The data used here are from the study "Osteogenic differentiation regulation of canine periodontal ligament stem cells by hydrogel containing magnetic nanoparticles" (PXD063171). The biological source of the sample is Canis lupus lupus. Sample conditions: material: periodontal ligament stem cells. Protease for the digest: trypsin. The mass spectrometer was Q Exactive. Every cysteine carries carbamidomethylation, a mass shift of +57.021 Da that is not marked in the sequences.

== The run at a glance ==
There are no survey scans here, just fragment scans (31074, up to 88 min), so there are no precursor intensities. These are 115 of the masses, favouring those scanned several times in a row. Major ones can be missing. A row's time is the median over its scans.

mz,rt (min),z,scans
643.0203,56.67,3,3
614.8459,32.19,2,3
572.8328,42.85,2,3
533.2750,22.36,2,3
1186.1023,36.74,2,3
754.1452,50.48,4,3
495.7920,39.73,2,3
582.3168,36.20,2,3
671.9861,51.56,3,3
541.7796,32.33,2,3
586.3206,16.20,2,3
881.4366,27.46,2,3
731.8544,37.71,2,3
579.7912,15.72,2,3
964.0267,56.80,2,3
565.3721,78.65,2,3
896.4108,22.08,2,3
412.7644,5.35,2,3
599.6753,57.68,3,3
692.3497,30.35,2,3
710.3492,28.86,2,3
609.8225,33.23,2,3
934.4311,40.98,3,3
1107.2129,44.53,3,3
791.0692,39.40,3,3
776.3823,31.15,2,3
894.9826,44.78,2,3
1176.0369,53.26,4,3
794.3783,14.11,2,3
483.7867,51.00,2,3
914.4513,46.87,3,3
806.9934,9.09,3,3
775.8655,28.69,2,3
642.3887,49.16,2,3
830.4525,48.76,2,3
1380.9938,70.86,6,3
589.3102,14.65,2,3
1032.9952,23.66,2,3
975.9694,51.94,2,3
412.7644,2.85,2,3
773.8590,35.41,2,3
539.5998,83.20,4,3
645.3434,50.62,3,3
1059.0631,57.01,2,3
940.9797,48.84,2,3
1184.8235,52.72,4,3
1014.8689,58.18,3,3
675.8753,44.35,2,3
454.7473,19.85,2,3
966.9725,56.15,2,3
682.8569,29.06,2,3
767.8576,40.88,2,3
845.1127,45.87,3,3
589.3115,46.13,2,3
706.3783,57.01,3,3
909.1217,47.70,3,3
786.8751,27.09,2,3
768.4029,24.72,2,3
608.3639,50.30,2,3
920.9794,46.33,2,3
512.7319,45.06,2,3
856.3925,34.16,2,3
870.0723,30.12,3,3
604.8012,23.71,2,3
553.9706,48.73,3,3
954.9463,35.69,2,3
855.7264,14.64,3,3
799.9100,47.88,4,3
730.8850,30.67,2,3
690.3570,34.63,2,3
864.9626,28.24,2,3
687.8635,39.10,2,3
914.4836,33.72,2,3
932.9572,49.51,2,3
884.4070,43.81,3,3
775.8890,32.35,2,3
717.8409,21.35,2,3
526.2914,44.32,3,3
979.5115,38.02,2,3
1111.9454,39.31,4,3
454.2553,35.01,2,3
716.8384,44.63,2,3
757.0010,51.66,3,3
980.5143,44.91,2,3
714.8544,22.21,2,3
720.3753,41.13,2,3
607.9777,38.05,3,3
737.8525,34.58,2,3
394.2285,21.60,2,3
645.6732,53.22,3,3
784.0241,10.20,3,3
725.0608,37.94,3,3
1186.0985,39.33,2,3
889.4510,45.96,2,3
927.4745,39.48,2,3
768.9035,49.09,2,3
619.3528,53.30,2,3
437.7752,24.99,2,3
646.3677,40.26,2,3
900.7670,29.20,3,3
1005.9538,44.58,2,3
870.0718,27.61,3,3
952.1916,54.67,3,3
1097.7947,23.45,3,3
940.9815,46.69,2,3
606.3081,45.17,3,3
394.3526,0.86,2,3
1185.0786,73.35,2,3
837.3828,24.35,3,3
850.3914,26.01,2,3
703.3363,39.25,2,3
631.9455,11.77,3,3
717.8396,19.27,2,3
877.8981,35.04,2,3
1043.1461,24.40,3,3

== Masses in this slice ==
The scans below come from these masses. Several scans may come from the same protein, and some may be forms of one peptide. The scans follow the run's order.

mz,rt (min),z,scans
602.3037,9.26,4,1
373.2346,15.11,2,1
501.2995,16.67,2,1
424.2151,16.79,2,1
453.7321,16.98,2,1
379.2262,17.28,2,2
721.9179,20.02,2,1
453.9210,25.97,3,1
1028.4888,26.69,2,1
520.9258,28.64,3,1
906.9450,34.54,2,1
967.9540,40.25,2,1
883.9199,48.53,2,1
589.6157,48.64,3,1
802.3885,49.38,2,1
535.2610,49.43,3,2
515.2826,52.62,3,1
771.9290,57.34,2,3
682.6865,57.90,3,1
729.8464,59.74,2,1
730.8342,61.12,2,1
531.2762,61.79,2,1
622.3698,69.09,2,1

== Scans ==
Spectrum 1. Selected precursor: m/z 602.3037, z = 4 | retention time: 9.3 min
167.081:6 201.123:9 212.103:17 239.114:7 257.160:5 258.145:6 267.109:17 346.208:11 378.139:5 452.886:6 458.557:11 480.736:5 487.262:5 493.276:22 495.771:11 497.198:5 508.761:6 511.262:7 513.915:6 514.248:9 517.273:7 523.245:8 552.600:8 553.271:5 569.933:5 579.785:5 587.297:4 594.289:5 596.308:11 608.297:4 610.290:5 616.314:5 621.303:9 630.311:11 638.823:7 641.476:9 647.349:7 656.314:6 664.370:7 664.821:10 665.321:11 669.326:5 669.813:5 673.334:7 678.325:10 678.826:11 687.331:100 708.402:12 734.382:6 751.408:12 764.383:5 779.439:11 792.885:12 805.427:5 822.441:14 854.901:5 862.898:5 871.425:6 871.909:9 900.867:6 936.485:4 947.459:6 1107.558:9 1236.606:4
Candidate peptides:
  HEETLGHRPTTNPNASK[Carbamyl]FAQK - very likely
Matched peaks: b12++ (687.331) | y4 (493.276) | b2 (267.109) | internal-NP (212.103) | y7 (822.441) | b14++ (792.885) | y6 (751.408) | b11++ (630.311) | b12+++ (458.557) | y3 (346.208) | b12-NH3++ (678.826) | b12-H2O++ (678.325) | b11-H2O++ (621.303) | b16++ (871.909) | b15+++ (552.600) | y5-NH3 (647.349) | y5 (664.370) | y9++ (517.273) | a2 (239.114) | y2-NH3 (258.145) | y9-NH3++ (508.761) | y6-NH3 (734.382) | y7-NH3 (805.427) | b8++ (480.736) | b3-H2O (378.139) | b10++ (579.785) | b5 (610.290) | b16-H2O++ (862.898) | b4 (497.198) | y2-H2O (257.160) | y11-NH3++ (616.314) | y8 (936.485)

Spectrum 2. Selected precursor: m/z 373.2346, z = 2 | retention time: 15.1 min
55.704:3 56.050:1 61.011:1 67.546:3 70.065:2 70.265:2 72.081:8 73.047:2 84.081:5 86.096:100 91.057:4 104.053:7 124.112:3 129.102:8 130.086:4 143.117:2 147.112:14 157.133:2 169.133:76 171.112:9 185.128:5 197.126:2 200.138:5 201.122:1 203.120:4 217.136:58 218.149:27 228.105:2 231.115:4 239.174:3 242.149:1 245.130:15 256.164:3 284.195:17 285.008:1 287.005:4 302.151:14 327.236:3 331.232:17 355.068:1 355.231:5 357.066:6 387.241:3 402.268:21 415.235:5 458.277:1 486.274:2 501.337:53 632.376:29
Candidate peptides:
  LMVALAK - near certain
Matched peaks: immonium L/I (86.096) | a2 (217.136) | y5 (501.337) | y6 (632.376) | y2 (218.149) | y4 (402.268) | internal-VAL (284.195) | y3 (331.232) | b2 (245.130) | y1 (147.112) | internal-MVA (302.151) | internal-VA (171.112) | y1-H2O (129.102) | immonium V (72.081) | immonium M (104.053) | internal-VALA (355.231) | b4 (415.235) | immonium K-NH3 (84.081) | internal-AL (185.128) | y2-H2O (200.138) | internal-MV-CO (203.120) | internal-MV (231.115) | y1-NH3 (130.086) | internal-ALA (256.164) | a4 (387.241) | internal-AL-CO (157.133) | internal-VA-CO (143.117) | y2-NH3 (201.122)

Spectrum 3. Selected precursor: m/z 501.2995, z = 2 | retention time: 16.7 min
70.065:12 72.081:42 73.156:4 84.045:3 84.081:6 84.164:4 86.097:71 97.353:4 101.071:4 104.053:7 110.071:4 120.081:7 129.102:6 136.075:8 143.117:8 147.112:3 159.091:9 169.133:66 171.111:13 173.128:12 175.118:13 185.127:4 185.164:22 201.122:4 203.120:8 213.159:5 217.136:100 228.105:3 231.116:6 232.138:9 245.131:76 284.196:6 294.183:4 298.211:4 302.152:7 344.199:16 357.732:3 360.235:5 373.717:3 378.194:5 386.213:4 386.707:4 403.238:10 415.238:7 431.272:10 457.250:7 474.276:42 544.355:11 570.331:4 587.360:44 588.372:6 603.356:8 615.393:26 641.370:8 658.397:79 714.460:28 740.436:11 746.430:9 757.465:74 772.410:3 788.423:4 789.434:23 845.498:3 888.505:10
Against scan 2, the neutral mass is about 256.13 Da heavier. Recurring here: that scan's b2 and b4. Moved by the same mass: that scan's y1 to 403.238 (y3 here), y2 to 474.276 (y4 here), y3 to 587.360 (y5 here), y4 to 658.397 (y6 here), y5 to 757.465 (y7 here).
Candidate peptides:
  LMVALAK[Carbamyl]GR - very likely
Matched peaks: a2 (217.136) | y6 (658.397) | b2 (245.131) | y7 (757.465) | immonium L/I (86.097) | y5 (587.360) | immonium V (72.081) | y4 (474.276) | b3 (344.199) | y1 (175.118) | internal-VA (171.111) | y7-NH3 (740.436) | y8 (888.505) | y3 (403.238) | y2 (232.138) | y6-NH3 (641.370) | internal-VA-CO (143.117) | internal-MV-CO (203.120) | internal-MVA (302.152) | b4 (415.238) | immonium M (104.053) | y4-NH3 (457.250) | internal-MV (231.116) | internal-VAL (284.196) | y3-NH3 (386.213) | y5++ (294.183) | internal-AL (185.127) | y5-NH3 (570.331)

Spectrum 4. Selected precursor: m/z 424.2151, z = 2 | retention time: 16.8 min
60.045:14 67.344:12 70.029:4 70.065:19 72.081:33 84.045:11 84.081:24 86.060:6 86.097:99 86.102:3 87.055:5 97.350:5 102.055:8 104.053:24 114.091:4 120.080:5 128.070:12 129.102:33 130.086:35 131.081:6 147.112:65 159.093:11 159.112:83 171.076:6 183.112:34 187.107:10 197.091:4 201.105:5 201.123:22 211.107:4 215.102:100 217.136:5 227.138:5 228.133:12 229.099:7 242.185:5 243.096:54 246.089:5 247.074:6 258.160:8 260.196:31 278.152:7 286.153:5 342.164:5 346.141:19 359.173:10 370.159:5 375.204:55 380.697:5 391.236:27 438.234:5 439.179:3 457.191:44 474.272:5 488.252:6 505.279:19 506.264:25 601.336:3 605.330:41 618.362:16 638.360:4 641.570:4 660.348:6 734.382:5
Candidate peptides:
  [Delta:H(2)C(2)]-SEVDMLK - very likely
Matched peaks: a2 (215.102) | immonium L/I (86.097) | y1 (147.112) | b2 (243.096) | b4 (457.191) | y5 (605.330) | y1-NH3 (130.086) | immonium V (72.081) | y1-H2O (129.102) | y2 (260.196) | y3 (391.236) | y4 (506.264) | immonium M (104.053) | immonium K-NH3 (84.081) | internal-VDM (346.141) | immonium S (60.045) | immonium E-H2O (84.045) | y6-NH3++ (359.173) | immonium E (102.055) | a1 (86.060) | y4-H2O (488.252) | internal-DM (247.074) | b3 (342.164) | y2-H2O (242.185) | b4-H2O (439.179)

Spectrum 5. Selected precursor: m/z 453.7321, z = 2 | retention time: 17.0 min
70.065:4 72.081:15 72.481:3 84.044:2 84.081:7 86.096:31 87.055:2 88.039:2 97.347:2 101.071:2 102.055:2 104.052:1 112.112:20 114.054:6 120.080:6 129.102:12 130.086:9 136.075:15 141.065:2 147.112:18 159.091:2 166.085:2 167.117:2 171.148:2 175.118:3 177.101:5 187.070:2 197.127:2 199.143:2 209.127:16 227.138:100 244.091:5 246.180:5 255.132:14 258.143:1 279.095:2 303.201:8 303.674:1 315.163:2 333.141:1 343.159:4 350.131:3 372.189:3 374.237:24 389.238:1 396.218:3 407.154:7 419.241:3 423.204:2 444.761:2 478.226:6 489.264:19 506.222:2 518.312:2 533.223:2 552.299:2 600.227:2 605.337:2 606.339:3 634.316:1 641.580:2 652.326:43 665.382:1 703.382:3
Candidate peptides:
  [Delta:H(2)C(2)]-DLYDAGVK - likely
Matched peaks: a2 (227.138) | y6 (652.326) | immonium L/I (86.096) | y4 (374.237) | y5 (489.264) | y1 (147.112) | immonium V (72.081) | immonium Y (136.075) | b2 (255.132) | y1-H2O (129.102) | y1-NH3 (130.086) | y3 (303.201) | internal-YDAG (407.154) | immonium K-NH3 (84.081) | a1 (114.054) | internal-DAG (244.091) | y2 (246.180) | internal-DAGV (343.159) | internal-YDA (350.131) | internal-YD (279.095) | b4 (533.223) | internal-DA (187.070) | immonium D (88.039) | y6-H2O (634.316)

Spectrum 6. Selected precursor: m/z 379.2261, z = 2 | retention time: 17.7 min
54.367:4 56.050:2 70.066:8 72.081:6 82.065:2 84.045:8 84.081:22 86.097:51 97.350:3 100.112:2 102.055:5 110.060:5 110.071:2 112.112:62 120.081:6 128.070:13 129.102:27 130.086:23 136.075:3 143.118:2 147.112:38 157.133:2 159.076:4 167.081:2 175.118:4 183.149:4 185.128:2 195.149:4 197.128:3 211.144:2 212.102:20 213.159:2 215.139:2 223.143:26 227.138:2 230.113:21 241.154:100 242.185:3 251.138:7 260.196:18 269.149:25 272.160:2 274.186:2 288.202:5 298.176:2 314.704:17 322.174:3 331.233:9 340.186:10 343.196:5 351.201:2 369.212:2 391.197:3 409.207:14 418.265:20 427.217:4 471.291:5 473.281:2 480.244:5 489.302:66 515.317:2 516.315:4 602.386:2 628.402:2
Candidate peptides:
  [Delta:H(2)C(2)]-ELASALK - very likely
Matched peaks: a2 (241.154) | y5 (489.302) | immonium L/I (86.097) | y1 (147.112) | y1-H2O (129.102) | b2 (269.149) | y1-NH3 (130.086) | immonium K-NH3 (84.081) | internal-ASA (230.113) | y4 (418.265) | internal-ASA-H2O (212.102) | y2 (260.196) | b4-H2O (409.207) | a1 (128.070) | b3 (340.186) | y3 (331.233) | immonium E-H2O (84.045) | b2-H2O (251.138) | immonium E (102.055) | b5-H2O (480.244) | internal-LASA (343.196) | y5-H2O (471.291) | b4 (427.217) | internal-AS (159.076) | b3-H2O (322.174) | y2-H2O (242.185) | y6 (602.386) | internal-LAS (272.160) | internal-LA-CO (157.133) | internal-LA (185.128)

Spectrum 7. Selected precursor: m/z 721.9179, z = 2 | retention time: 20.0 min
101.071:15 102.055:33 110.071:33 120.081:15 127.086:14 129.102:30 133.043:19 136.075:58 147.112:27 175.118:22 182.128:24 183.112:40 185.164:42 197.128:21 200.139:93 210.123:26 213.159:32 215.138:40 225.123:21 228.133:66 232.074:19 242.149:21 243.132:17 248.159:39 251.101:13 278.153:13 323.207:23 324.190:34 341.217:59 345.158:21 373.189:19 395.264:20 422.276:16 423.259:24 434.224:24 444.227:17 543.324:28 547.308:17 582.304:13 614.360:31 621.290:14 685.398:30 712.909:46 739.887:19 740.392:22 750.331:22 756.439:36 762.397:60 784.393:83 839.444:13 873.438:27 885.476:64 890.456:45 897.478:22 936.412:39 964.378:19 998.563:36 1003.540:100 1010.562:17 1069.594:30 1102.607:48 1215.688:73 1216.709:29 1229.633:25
Candidate peptides:
  QVLVLQSQLADTK - near certain
Matched peaks: y9 (1003.540) | a2 (200.139) | y11 (1215.688) | b2 (228.133) | y7 (762.397) | b3 (341.217) | y10 (1102.607) | parent-H2O++ (712.909) | y8 (890.456) | internal-VL-CO (185.164) | y2 (248.159) | b3-NH3 (324.190) | internal-VL (213.159) | y1-H2O (129.102) | y1 (147.112) | b2-H2O (210.123) | b4-NH3 (423.259) | y4 (434.224) | b3-H2O (323.207) | internal-LQ (242.149) | y7-NH3++ (373.189) | y5 (547.308) | b4-H2O (422.276) | a1 (101.071)

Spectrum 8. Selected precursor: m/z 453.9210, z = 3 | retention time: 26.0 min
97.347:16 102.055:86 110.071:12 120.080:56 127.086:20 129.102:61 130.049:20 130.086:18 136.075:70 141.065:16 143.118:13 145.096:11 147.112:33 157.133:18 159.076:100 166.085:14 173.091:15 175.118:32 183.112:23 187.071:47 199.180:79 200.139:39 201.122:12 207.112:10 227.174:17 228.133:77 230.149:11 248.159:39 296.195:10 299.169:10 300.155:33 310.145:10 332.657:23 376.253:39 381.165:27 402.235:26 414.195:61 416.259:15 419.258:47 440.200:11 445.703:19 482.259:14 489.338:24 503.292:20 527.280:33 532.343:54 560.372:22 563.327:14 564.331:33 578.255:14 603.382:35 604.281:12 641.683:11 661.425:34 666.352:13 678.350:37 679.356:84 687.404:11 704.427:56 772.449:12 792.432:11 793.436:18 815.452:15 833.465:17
Candidate peptides:
  DALNIETAIK[Carbamyl]TK - very likely
Matched peaks: a2 (159.076) | immonium E (102.055) | b4 (414.195) | y1-H2O (129.102) | y6 (704.427) | y4 (532.343) | b2 (187.071) | y3 (419.258) | y2 (248.159) | y5 (603.382) | b5 (527.280) | b3 (300.155) | y1 (147.112) | y3-NH3 (402.235) | y1-NH3 (130.086) | y7 (833.465) | y7-H2O (815.452) | y6-NH3 (687.404) | y2-H2O (230.149) | internal-ALN (299.169)

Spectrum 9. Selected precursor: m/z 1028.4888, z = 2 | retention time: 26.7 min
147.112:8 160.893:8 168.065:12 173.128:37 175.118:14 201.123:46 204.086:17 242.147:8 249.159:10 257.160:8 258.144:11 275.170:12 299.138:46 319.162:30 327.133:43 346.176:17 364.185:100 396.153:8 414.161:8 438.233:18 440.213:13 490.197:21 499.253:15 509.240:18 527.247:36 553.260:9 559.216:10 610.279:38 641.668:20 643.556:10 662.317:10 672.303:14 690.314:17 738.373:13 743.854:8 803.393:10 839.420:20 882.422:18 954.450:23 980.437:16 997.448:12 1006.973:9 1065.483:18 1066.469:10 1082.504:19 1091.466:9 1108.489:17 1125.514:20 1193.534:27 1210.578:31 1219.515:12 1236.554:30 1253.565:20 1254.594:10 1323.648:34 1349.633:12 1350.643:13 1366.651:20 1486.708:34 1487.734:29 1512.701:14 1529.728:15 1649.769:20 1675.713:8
Candidate peptides:
  SLYYYIQQDTK[Carbamyl]GDYQK - likely
Matched peaks: b3 (364.185) | internal-YY-CO (299.138) | b2 (201.123) | internal-YY (327.133) | y5 (610.279) | a2 (173.128) | b4 (527.247) | y10-NH3 (1236.554) | internal-YYY (490.197) | y9 (1125.514) | y11 (1366.651) | y10 (1253.565) | y7 (882.422) | b4-H2O (509.240) | y3 (438.233) | b3-H2O (346.176) | y9-NH3 (1108.489) | b5 (690.314) | a4 (499.253) | y12 (1529.728) | b5-H2O (672.303) | y12-NH3 (1512.701) | y11-NH3 13C (1350.643) | internal-LYY (440.213) | y8 (997.448) | y11-NH3 (1349.633) | y2 (275.170) | y2-NH3 (258.144) | b6 (803.393) | a5 (662.317) | y4 (553.260) | internal-IQ (242.147) | y2-H2O (257.160) | y1 (147.112)

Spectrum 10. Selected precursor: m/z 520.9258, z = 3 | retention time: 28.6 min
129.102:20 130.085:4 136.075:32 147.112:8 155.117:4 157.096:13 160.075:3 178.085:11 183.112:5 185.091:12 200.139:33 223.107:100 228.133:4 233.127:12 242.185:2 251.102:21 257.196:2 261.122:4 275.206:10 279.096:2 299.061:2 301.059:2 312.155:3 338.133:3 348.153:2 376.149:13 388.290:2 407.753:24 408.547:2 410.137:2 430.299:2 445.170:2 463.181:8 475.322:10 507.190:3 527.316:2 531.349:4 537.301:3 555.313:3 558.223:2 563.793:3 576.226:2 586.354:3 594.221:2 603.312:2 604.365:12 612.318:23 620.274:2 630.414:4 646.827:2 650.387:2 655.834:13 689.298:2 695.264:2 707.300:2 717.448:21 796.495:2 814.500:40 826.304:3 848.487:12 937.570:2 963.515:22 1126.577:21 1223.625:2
Candidate peptides:
  SYSPYDMLESIKK - near certain
Matched peaks: a2 (223.107) | immonium Y (136.075) | y10++ (612.318) | y8 (963.515) | b2 (251.102) | y6 (717.448) | y9 (1126.577) | y1-H2O (129.102) | internal-PYD (376.149) | y11++ (655.834) | internal-SP-CO (157.096) | internal-PY-CO (233.127) | y5 (604.365) | internal-SP (185.091) | y7 (848.487) | y2 (275.206) | y4 (475.322) | internal-SPYD (463.181) | y1 (147.112) | internal-PY (261.122) | y1-NH3 (130.085) | internal-PYDM (507.190) | y9++ (563.793) | y5-H2O (586.354) | b3 (338.133) | b7-H2O (826.304) | y3 (388.290) | y11-H2O++ (646.827) | internal-IK (242.185) | internal-YSP (348.153) | internal-YD (279.096) | y2-H2O (257.196) | y10-H2O++ (603.312) | y10 (1223.625) | b6-H2O (695.264) | y10+++ (408.547) | internal-PYDML (620.274) | internal-YDM (410.137)

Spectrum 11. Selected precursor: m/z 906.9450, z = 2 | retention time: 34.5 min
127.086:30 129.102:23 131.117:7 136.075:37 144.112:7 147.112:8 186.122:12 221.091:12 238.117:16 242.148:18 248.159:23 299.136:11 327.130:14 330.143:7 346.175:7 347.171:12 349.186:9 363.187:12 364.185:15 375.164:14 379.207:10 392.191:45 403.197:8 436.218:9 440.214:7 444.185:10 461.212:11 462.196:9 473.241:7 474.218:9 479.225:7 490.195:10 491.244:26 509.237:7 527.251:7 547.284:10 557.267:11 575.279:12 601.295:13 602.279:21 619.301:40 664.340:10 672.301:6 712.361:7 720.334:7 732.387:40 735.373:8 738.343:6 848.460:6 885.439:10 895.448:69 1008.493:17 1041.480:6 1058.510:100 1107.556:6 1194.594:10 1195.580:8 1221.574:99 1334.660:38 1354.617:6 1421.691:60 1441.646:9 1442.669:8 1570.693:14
Candidate peptides:
  YGK[Carbamyl]SLYYYIQQDTK - very likely
Matched peaks: y8 (1058.510) | y9 (1221.574) | y7 (895.448) | y11 (1421.691) | b3 (392.191) | y6 (732.387) | y5 (619.301) | y10 (1334.660) | immonium Y (136.075) | y4 (491.244) | y1-H2O (129.102) | y2 (248.159) | y5-NH3 (602.279) | internal-IQ (242.148) | internal-SLY (364.185) | b3-NH3 (375.164) | internal-YY (327.130) | y5-H2O (601.295) | b5-NH3 (575.279) | y3 (363.187) | b2 (221.091) | b4-H2O (461.212) | internal-YY-CO (299.136) | internal-YYY (490.195) | b4-NH3 (462.196) | y4-NH3 (474.218) | y1 (147.112) | b4 (479.225) | internal-SLY-H2O (346.175) | internal-SLYY (527.251) | internal-LYY (440.214) | b6-NH3 (738.343) | y8-NH3 (1041.480)

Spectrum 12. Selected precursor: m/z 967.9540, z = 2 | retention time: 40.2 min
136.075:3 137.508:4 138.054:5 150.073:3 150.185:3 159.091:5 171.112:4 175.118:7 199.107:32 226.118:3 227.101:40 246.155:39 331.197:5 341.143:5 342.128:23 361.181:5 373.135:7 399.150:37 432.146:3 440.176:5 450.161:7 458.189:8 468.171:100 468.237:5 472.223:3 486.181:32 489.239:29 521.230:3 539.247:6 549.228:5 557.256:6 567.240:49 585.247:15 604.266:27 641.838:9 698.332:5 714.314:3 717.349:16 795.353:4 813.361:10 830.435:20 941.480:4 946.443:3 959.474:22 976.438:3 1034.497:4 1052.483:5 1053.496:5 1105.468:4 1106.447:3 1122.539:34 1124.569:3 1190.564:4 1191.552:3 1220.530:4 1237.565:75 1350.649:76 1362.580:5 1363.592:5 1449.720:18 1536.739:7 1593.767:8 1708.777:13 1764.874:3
Candidate peptides:
  [Delta:H(2)C(2)]-AEDGSVIDYELIDQDAR - very likely
Matched peaks: b5-H2O (468.171) | y11 (1350.649) | y10 (1237.565) | b6-H2O (567.240) | b2 (227.101) | y2 (246.155) | b4 (399.150) | y9 (1122.539) | a2 (199.107) | b5 (486.181) | y4 (489.239) | y5 (604.266) | b3 (342.128) | y8 (959.474) | y7 (830.435) | y12 (1449.720) | y6 (717.349) | b6 (585.247) | b8 (813.361) | a5 (458.189) | y14 (1593.767) | y1 (175.118) | y13 (1536.739) | a6 (557.256) | b7 (698.332) | y3 (361.181) | y10-NH3 (1220.530) | b8-H2O (795.353) | b10 (1105.468) | immonium Y (136.075)

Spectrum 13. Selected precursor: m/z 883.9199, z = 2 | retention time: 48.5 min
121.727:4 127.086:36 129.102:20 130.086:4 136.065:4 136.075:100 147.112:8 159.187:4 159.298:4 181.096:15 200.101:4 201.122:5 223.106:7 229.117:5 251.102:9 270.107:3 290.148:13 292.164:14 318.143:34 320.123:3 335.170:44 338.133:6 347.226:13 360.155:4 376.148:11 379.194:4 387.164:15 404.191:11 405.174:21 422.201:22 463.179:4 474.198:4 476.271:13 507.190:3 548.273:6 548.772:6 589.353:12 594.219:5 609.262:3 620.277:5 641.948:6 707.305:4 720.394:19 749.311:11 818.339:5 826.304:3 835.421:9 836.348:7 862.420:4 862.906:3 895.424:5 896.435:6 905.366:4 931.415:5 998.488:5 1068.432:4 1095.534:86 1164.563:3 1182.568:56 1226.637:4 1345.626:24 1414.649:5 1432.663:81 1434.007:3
Candidate peptides:
  YK[Carbamyl]SYSPYDMLESIK - very likely
Matched peaks: immonium Y (136.075) | y9 (1095.534) | y12 (1432.663) | y10 (1182.568) | b2 (335.170) | b2-NH3 (318.143) | y11 (1345.626) | b3 (422.201) | b3-NH3 (405.174) | y1-H2O (129.102) | y6 (720.394) | y4 (476.271) | y3 (347.226) | y5 (589.353) | internal-PYD (376.148) | b3-H2O (404.191) | internal-PYDMLE (749.311) | y7 (835.421) | internal-SY (251.102) | y1 (147.112) | internal-SY-CO (223.106) | y9++ 13C (548.772) | y9++ (548.273) | internal-SYS (338.133) | y8 (998.488) | internal-PYDML (620.277) | y12-H2O (1414.649) | internal-SI (201.122) | internal-SPYD (463.179) | internal-DML (360.155) | y1-NH3 (130.086) | internal-PYDM (507.190) | internal-SYS-H2O (320.123) | y10-H2O (1164.563)

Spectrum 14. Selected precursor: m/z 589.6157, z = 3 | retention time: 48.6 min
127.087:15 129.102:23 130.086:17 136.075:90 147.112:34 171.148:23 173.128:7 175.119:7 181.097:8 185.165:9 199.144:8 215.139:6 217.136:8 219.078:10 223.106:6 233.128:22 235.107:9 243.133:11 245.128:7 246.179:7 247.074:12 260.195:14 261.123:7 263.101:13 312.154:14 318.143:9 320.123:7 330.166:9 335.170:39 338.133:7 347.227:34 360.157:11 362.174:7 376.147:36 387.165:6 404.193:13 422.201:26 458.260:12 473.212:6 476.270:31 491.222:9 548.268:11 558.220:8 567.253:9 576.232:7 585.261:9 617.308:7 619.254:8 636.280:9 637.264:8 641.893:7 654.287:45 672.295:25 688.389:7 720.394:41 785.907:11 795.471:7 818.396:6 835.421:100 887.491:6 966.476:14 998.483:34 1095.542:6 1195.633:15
The same neutral mass as scan 13, in a different charge state and at about the same time. Recurring here: scan 13's y1, y3, y4, y6, y7, y8, y9 and y9++.
Candidate peptides:
  YK[Carbamyl]SYSPYDMLESIK - toss-up
  [Carbamyl]-YKSYSPYDMLESIK - long shot
Matched peaks for the leading candidate: y7 (835.421) | immonium Y (136.075) | b5-H2O (654.287) | y6 (720.394) | b2 (335.170) | internal-PYD (376.147) | y3 (347.227) | y8 (998.483) | y1 (147.112) | y4 (476.270) | b3 (422.201) | b5 (672.295) | y1-H2O (129.102) | internal-PY-CO (233.128) | y1-NH3 (130.086) | internal-LES-H2O (312.154) | y2 (260.195) | b3-H2O (404.193) | internal-DM (247.074) | y4-H2O (458.260) | y9++ (548.268) | internal-LE (243.133) | internal-DML (360.157) | internal-DM-CO (219.078) | internal-LES (330.166) | b4-H2O (567.253) | b2-NH3 (318.143) | b4 (585.261) | internal-SYS-H2O (320.123) | internal-SYS (338.133) | internal-PY (261.123) | internal-LE-CO (215.139) | y9 (1095.542) | y7-NH3 (818.396)

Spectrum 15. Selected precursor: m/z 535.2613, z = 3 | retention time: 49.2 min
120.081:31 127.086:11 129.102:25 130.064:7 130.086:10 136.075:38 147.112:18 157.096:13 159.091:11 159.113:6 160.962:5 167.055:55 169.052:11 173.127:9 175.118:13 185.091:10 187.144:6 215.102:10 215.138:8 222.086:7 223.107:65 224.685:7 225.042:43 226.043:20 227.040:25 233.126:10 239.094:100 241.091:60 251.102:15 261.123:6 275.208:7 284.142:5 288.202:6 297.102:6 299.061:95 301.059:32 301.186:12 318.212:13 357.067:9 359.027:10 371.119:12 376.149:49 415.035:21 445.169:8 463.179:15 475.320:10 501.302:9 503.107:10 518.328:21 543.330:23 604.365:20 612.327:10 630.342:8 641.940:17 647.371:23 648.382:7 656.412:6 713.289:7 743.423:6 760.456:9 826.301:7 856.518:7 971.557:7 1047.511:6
Relative to scan 10, this peptide measures about 43.01 Da heavier. Recurring here: that scan's b2 and y1. Shifted by that mass: that scan's y2 to 318.212, y4 to 518.328, y5 to 647.371, y6 to 760.456.
Candidate peptides:
  SYSPYDMLESIK[Carbamyl]K - very likely
Matched peaks: a2 (223.107) | internal-PYD (376.149) | immonium Y (136.075) | y1-H2O (129.102) | y5 (647.371) | y4 (518.328) | y1 (147.112) | internal-SPYD (463.179) | b2 (251.102) | y2 (318.212) | y2-NH3 (301.186) | y1-NH3 (130.086) | y6 (760.456) | y4-NH3 (501.302) | y5-NH3 (630.342) | b7-H2O (826.301) | y6-NH3 (743.423)

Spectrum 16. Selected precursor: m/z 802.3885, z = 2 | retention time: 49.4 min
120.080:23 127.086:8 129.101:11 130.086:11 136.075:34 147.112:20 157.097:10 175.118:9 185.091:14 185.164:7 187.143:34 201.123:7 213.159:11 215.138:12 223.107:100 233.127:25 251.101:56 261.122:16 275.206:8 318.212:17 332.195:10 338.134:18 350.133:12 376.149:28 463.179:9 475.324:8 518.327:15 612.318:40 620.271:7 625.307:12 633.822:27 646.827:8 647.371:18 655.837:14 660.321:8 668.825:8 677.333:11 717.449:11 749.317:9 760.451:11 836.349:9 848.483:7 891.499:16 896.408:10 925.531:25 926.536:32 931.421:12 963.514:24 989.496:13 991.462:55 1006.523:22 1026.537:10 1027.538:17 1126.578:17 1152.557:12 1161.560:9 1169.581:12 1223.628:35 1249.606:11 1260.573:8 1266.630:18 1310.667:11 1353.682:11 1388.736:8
Same neutral mass as scan 15, at another charge and at about the same time. Shared peaks include scan 15's b2, y1, y2, y4, y5 and y6.
Candidate peptides:
  SYSPYDMLESIK[Carbamyl]K - very likely
Matched peaks: a2 (223.107) | b2 (251.101) | immonium Y (136.075) | internal-PYD (376.149) | y10++ (633.822) | internal-PY-CO (233.127) | y8 (1006.523) | y1 (147.112) | b3 (338.134) | y5 (647.371) | y10 (1266.630) | y2 (318.212) | internal-PY (261.122) | y7 (891.499) | y4 (518.327) | internal-SP (185.091) | y8-NH3 (989.496) | y10-NH3++ (625.307) | y9-NH3 (1152.557) | y9 (1169.581) | y6 (760.451) | y1-NH3 (130.086) | y1-H2O (129.101) | y11++ (677.333) | y11 (1353.682) | y10-NH3 (1249.606) | internal-SP-CO (157.097) | internal-PYDMLE (749.317) | internal-SPYD (463.179) | y11-NH3++ (668.825) | internal-SI (201.123) | internal-PYDML (620.271)

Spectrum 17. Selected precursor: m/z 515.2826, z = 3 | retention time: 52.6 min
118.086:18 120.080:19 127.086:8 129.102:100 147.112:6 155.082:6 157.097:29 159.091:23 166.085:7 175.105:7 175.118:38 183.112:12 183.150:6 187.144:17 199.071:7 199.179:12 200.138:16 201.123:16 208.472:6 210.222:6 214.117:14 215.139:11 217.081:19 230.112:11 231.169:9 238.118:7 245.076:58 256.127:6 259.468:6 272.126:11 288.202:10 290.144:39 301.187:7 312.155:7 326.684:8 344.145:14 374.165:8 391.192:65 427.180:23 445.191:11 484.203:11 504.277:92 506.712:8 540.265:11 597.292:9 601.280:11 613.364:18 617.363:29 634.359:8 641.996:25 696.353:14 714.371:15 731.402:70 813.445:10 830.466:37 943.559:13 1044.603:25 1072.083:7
Candidate peptides:
  GVDEVTIVNILTN[Deamidated]R - near certain
Matched peaks: a2 (129.102) | y4 (504.277) | y6 (731.402) | y3 (391.192) | internal-DE (245.076) | y2 (290.144) | y1 (175.118) | y7 (830.466) | b2 (157.097) | y5 (617.363) | y9 (1044.603) | internal-TN[Deamidated] (217.081) | internal-TI-CO (187.144) | internal-VT (201.123) | b7 (714.371) | internal-VN (214.117) | b7-H2O (696.353) | internal-VDE (344.145) | y8 (943.559) | internal-VT-H2O (183.112) | internal-TI (215.139) | b3 (272.126) | internal-DEVT (445.191) | b6 (601.280) | b8 (813.445) | y3-NH3 (374.165) | internal-TN[Deamidated]-H2O (199.071)

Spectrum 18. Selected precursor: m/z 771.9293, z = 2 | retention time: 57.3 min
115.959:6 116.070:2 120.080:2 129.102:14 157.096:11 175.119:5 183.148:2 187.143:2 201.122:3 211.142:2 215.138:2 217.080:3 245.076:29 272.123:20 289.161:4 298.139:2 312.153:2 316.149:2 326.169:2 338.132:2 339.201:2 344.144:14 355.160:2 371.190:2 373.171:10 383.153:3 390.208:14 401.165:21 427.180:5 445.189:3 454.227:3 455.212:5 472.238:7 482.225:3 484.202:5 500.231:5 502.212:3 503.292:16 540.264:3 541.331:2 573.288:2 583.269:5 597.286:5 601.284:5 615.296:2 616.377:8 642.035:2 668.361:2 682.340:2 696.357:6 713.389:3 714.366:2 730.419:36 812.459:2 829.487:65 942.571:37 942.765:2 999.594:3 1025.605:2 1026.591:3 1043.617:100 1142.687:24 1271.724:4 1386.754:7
Relative to scan 17, this peptide measures about 0.98 Da lighter. The peaks in common include that scan's b2, b3, b6, b7 and y1. Shifted by that mass: that scan's y2 to 289.161, y3 to 390.208, y4 to 503.292, y5 to 616.377, y6 to 730.419.
Candidate peptides:
  GVDEVTIVNILTNR - near certain
Matched peaks: y9 (1043.617) | y7 (829.487) | y8 (942.571) | y6 (730.419) | internal-DE (245.076) | y10 (1142.687) | b4 (401.165) | b3 (272.123) | y4 (503.292) | y3 (390.208) | internal-VDE (344.144) | a2 (129.102) | b2 (157.096) | a4 (373.171) | y5 (616.377) | y12 (1386.754) | a5 (472.238) | b7-H2O (696.357) | b6 (601.284) | y1 (175.119) | b6-H2O (583.269) | b5 (500.231) | y11 (1271.724) | y2 (289.161) | internal-DEVT (445.189) | y9-NH3 (1026.591) | internal-DE-CO (217.080) | b4-H2O (383.153) | internal-VT (201.122) | y6-NH3 (713.389) | b5-H2O (482.225) | y9-H2O (1025.605) | b7 (714.366) | y7-NH3 (812.459) | internal-TI-CO (187.143) | internal-TI (215.138) | a6 (573.288)

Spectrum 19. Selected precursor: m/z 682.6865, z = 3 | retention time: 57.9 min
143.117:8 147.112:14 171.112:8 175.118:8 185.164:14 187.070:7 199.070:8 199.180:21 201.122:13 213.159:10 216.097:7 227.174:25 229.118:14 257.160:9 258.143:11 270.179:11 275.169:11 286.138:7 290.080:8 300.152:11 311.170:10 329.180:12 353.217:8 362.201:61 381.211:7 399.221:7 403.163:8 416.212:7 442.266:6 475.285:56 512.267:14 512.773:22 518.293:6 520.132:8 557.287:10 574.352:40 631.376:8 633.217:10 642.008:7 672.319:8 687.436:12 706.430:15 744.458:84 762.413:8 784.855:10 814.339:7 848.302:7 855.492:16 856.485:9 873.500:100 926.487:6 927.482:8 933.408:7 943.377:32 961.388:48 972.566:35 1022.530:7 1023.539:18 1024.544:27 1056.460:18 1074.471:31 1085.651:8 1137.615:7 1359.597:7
Candidate peptides:
  LGGTIDDCELVEGLVLSQK - near certain
Matched peaks: y8 (873.500) | y7 (744.458) | y3 (362.201) | y4 (475.285) | b9 (961.388) | y5 (574.352) | y9 (972.566) | b9-H2O (943.377) | b10 (1074.471) | b10-H2O (1056.460) | y8-H2O (855.492) | internal-ID (229.118) | internal-LV-CO (185.164) | y1 (147.112) | internal-LS (201.122) | y6 (687.436) | b4 (329.180) | y2-NH3 (258.143) | y2 (275.169) | internal-GLV (270.179) | internal-EGL (300.152) | b6 (557.287) | b4-H2O (311.170) | internal-LV (213.159) | y2-H2O (257.160) | internal-DDCE (520.132) | b7 (672.319) | b2 (171.112) | internal-CE (290.080) | y10 (1085.651) | internal-CEL (403.163) | a2 (143.117) | internal-EG (187.070) | internal-SQ (216.097) | b13 (1359.597) | b8-H2O (814.339) | internal-LVEG (399.221) | internal-VEG (286.138) | b5 (442.266)

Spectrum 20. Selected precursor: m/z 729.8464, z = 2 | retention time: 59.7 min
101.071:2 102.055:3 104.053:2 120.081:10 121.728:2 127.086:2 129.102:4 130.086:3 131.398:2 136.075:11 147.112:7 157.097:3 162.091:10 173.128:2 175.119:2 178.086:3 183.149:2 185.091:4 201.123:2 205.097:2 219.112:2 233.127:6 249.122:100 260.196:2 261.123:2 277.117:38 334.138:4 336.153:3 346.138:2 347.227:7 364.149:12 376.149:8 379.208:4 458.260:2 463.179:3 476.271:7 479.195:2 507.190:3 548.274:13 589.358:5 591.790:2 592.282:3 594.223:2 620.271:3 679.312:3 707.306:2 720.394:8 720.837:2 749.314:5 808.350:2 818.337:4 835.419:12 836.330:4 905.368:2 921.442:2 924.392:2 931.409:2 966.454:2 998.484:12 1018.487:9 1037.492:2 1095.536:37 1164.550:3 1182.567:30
Compared with scan 13, this peptide measures about 308.15 Da lighter. The peaks in common include scan 13's y4, y5, y6, y7, y8, y9, y9++ and y10.
Candidate peptides:
  [Delta:H(2)C(2)]-SYSPYDMLESIK - toss-up
Matched peaks: a2 (249.122) | b2 (277.117) | y9 (1095.536) | y10 (1182.567) | y9++ (548.274) | y8 (998.484) | y7 (835.419) | b3 (364.149) | immonium Y (136.075) | internal-PYD (376.149) | y6 (720.394) | y4 (476.271) | y3 (347.227) | y1 (147.112) | internal-PY-CO (233.127) | y5 (589.358) | internal-PYDMLE (749.314) | y1-H2O (129.102) | internal-SP (185.091) | internal-SP-CO (157.097) | y1-NH3 (130.086) | internal-PYDM (507.190) | internal-PYDML (620.271) | immonium E (102.055) | internal-SPYD (463.179) | y10-H2O (1164.550) | a3 (336.153) | internal-SI (201.123) | internal-PY (261.123) | y10++ (591.790) | parent-H2O++ (720.837) | y2 (260.196) | b3-H2O (346.138) | internal-SI-CO (173.128) | immonium M (104.053) | y4-H2O (458.260)

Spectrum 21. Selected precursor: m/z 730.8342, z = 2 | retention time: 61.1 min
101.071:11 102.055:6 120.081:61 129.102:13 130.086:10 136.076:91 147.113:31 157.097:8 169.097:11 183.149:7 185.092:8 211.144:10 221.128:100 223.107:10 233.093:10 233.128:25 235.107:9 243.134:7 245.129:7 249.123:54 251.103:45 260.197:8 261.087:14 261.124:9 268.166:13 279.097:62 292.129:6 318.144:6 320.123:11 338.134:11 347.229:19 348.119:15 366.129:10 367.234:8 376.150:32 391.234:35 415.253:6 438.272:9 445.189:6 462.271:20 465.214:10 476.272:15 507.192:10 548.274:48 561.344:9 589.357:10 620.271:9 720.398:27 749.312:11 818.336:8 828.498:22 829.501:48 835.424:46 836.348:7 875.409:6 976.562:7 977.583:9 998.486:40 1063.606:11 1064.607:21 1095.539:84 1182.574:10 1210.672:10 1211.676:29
Against scan 13, the neutral mass is about 306.17 Da lighter. The peaks in common include that scan's y4, y5, y6, y7, y8, y9, y9++ and y10.
Candidate peptides:
  [Formyl]-SYSPYDMLESIK - very likely
Matched peaks: immonium Y (136.076) | y9 (1095.539) | b2 (279.097) | y9++ (548.274) | y7 (835.424) | a2 (251.103) | y8 (998.486) | internal-PYD (376.150) | y1 (147.113) | y6 (720.398) | internal-PY-CO (233.128) | y3 (347.229) | b3-H2O (348.119) | y4 (476.272) | b2-H2O (261.087) | y1-H2O (129.102) | a3 (338.134) | y5 (589.357) | b3 (366.129) | y10 (1182.574) | y1-NH3 (130.086) | internal-PYDM (507.192) | internal-PY (261.124) | internal-PYDML (620.271) | internal-SP-CO (157.097) | internal-SP (185.092) | y2 (260.197) | internal-LE (243.134) | immonium E (102.055)

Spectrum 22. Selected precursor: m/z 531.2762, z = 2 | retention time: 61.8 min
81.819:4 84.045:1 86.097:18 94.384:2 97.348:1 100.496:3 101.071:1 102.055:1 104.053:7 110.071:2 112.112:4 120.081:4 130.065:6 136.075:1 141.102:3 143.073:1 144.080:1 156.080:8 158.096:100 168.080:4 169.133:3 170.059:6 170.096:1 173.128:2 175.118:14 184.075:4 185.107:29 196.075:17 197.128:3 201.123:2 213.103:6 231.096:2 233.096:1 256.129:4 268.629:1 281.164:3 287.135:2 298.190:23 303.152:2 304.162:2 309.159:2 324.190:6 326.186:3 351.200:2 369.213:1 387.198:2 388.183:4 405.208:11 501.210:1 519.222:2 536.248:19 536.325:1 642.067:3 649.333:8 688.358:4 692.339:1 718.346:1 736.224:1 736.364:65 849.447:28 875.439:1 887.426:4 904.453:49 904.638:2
Candidate peptides:
  [Delta:H(2)C(2)]-WISIMTER - very likely
Matched peaks: y6 (736.364) | a1 (185.107) | y7 (849.447) | a2 (298.190) | y4 (536.248) | immonium L/I (86.097) | y1 (175.118) | y3 (405.208) | y5 (649.333) | immonium M (104.053) | b1 (213.103) | b7 (887.426) | y3-NH3 (388.183) | b2 (326.186) | internal-IS-CO (173.128) | y4-NH3 (519.222) | internal-IS (201.123) | y2 (304.162) | y2-NH3 (287.135) | internal-TE (231.096) | y3-H2O (387.198) | immonium E-H2O (84.045) | y4++ (268.629) | immonium E (102.055) | internal-MT (233.096)

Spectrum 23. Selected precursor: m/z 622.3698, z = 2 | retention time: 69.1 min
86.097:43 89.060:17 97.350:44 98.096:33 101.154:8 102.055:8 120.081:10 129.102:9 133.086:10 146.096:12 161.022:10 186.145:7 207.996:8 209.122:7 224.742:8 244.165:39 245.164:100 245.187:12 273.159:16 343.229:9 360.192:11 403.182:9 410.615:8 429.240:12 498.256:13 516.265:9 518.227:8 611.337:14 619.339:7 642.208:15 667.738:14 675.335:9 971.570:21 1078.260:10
Candidate peptides:
  [Delta:H(2)C(2)]-FVSISDLLVPK - very likely
Matched peaks: a2 (245.164) | immonium L/I (86.097) | y2 (244.165) | y9 (971.570) | b2 (273.159) | a1 (146.096) | b3 (360.192) | immonium F (120.081) | y1-H2O (129.102) | b6 (675.335) | y3 (343.229) | internal-SISD (403.182)

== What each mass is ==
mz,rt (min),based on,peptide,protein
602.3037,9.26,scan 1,HEETLGHRPTTNPNASK[Carbamyl]FAQK,CSRP1
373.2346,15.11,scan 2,LMVALAK,ANXA2
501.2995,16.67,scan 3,LMVALAK[Carbamyl]GR,ANXA2
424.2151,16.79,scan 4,[Delta:H(2)C(2)]-SEVDMLK,ANXA2
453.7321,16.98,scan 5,[Delta:H(2)C(2)]-DLYDAGVK (uncertain),"ANXA2, if the peptide is right"
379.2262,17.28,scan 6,[Delta:H(2)C(2)]-ELASALK,ANXA2
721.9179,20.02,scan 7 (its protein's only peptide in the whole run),QVLVLQSQLADTK,MYH10 (rests on one peptide)
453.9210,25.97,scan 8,DALNIETAIK[Carbamyl]TK,ANXA2
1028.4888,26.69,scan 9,SLYYYIQQDTK[Carbamyl]GDYQK (uncertain),"ANXA2, if the peptide is right"
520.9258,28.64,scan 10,SYSPYDMLESIKK,ANXA2
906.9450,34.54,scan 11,YGK[Carbamyl]SLYYYIQQDTK,ANXA2
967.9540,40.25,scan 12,[Delta:H(2)C(2)]-AEDGSVIDYELIDQDAR,ANXA2
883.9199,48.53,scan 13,YK[Carbamyl]SYSPYDMLESIK,ANXA2
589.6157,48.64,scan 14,YK[Carbamyl]SYSPYDMLESIK (site uncertain),ANXA2
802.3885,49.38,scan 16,SYSPYDMLESIK[Carbamyl]K,ANXA2
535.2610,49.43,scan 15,SYSPYDMLESIK[Carbamyl]K,ANXA2
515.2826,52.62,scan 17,GVDEVTIVNILTN[Deamidated]R,ANXA2
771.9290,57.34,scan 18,GVDEVTIVNILTNR,ANXA2
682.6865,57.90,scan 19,LGGTIDDCELVEGLVLSQK,CCT4
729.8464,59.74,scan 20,[Delta:H(2)C(2)]-SYSPYDMLESIK (uncertain),"ANXA2, if the peptide is right"
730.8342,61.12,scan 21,[Formyl]-SYSPYDMLESIK,ANXA2
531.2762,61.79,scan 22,[Delta:H(2)C(2)]-WISIMTER,ANXA2
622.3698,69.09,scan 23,[Delta:H(2)C(2)]-FVSISDLLVPK,GDI2

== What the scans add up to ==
- Scans 2, 3, 4, 6, 8, 10, 11, 12, 13, 14, 15, 16, 17, 18, 21 and 22: 12 peptides of Annexin A2 (ANXA2, Q6TEQ7). These scans cover residues 38-63, 82-88, 170-178, 180-196, 213-220, 232-246, 296-302 and 311-324 of its 339 residues. Scans 5, 9 and 20 may belong here too.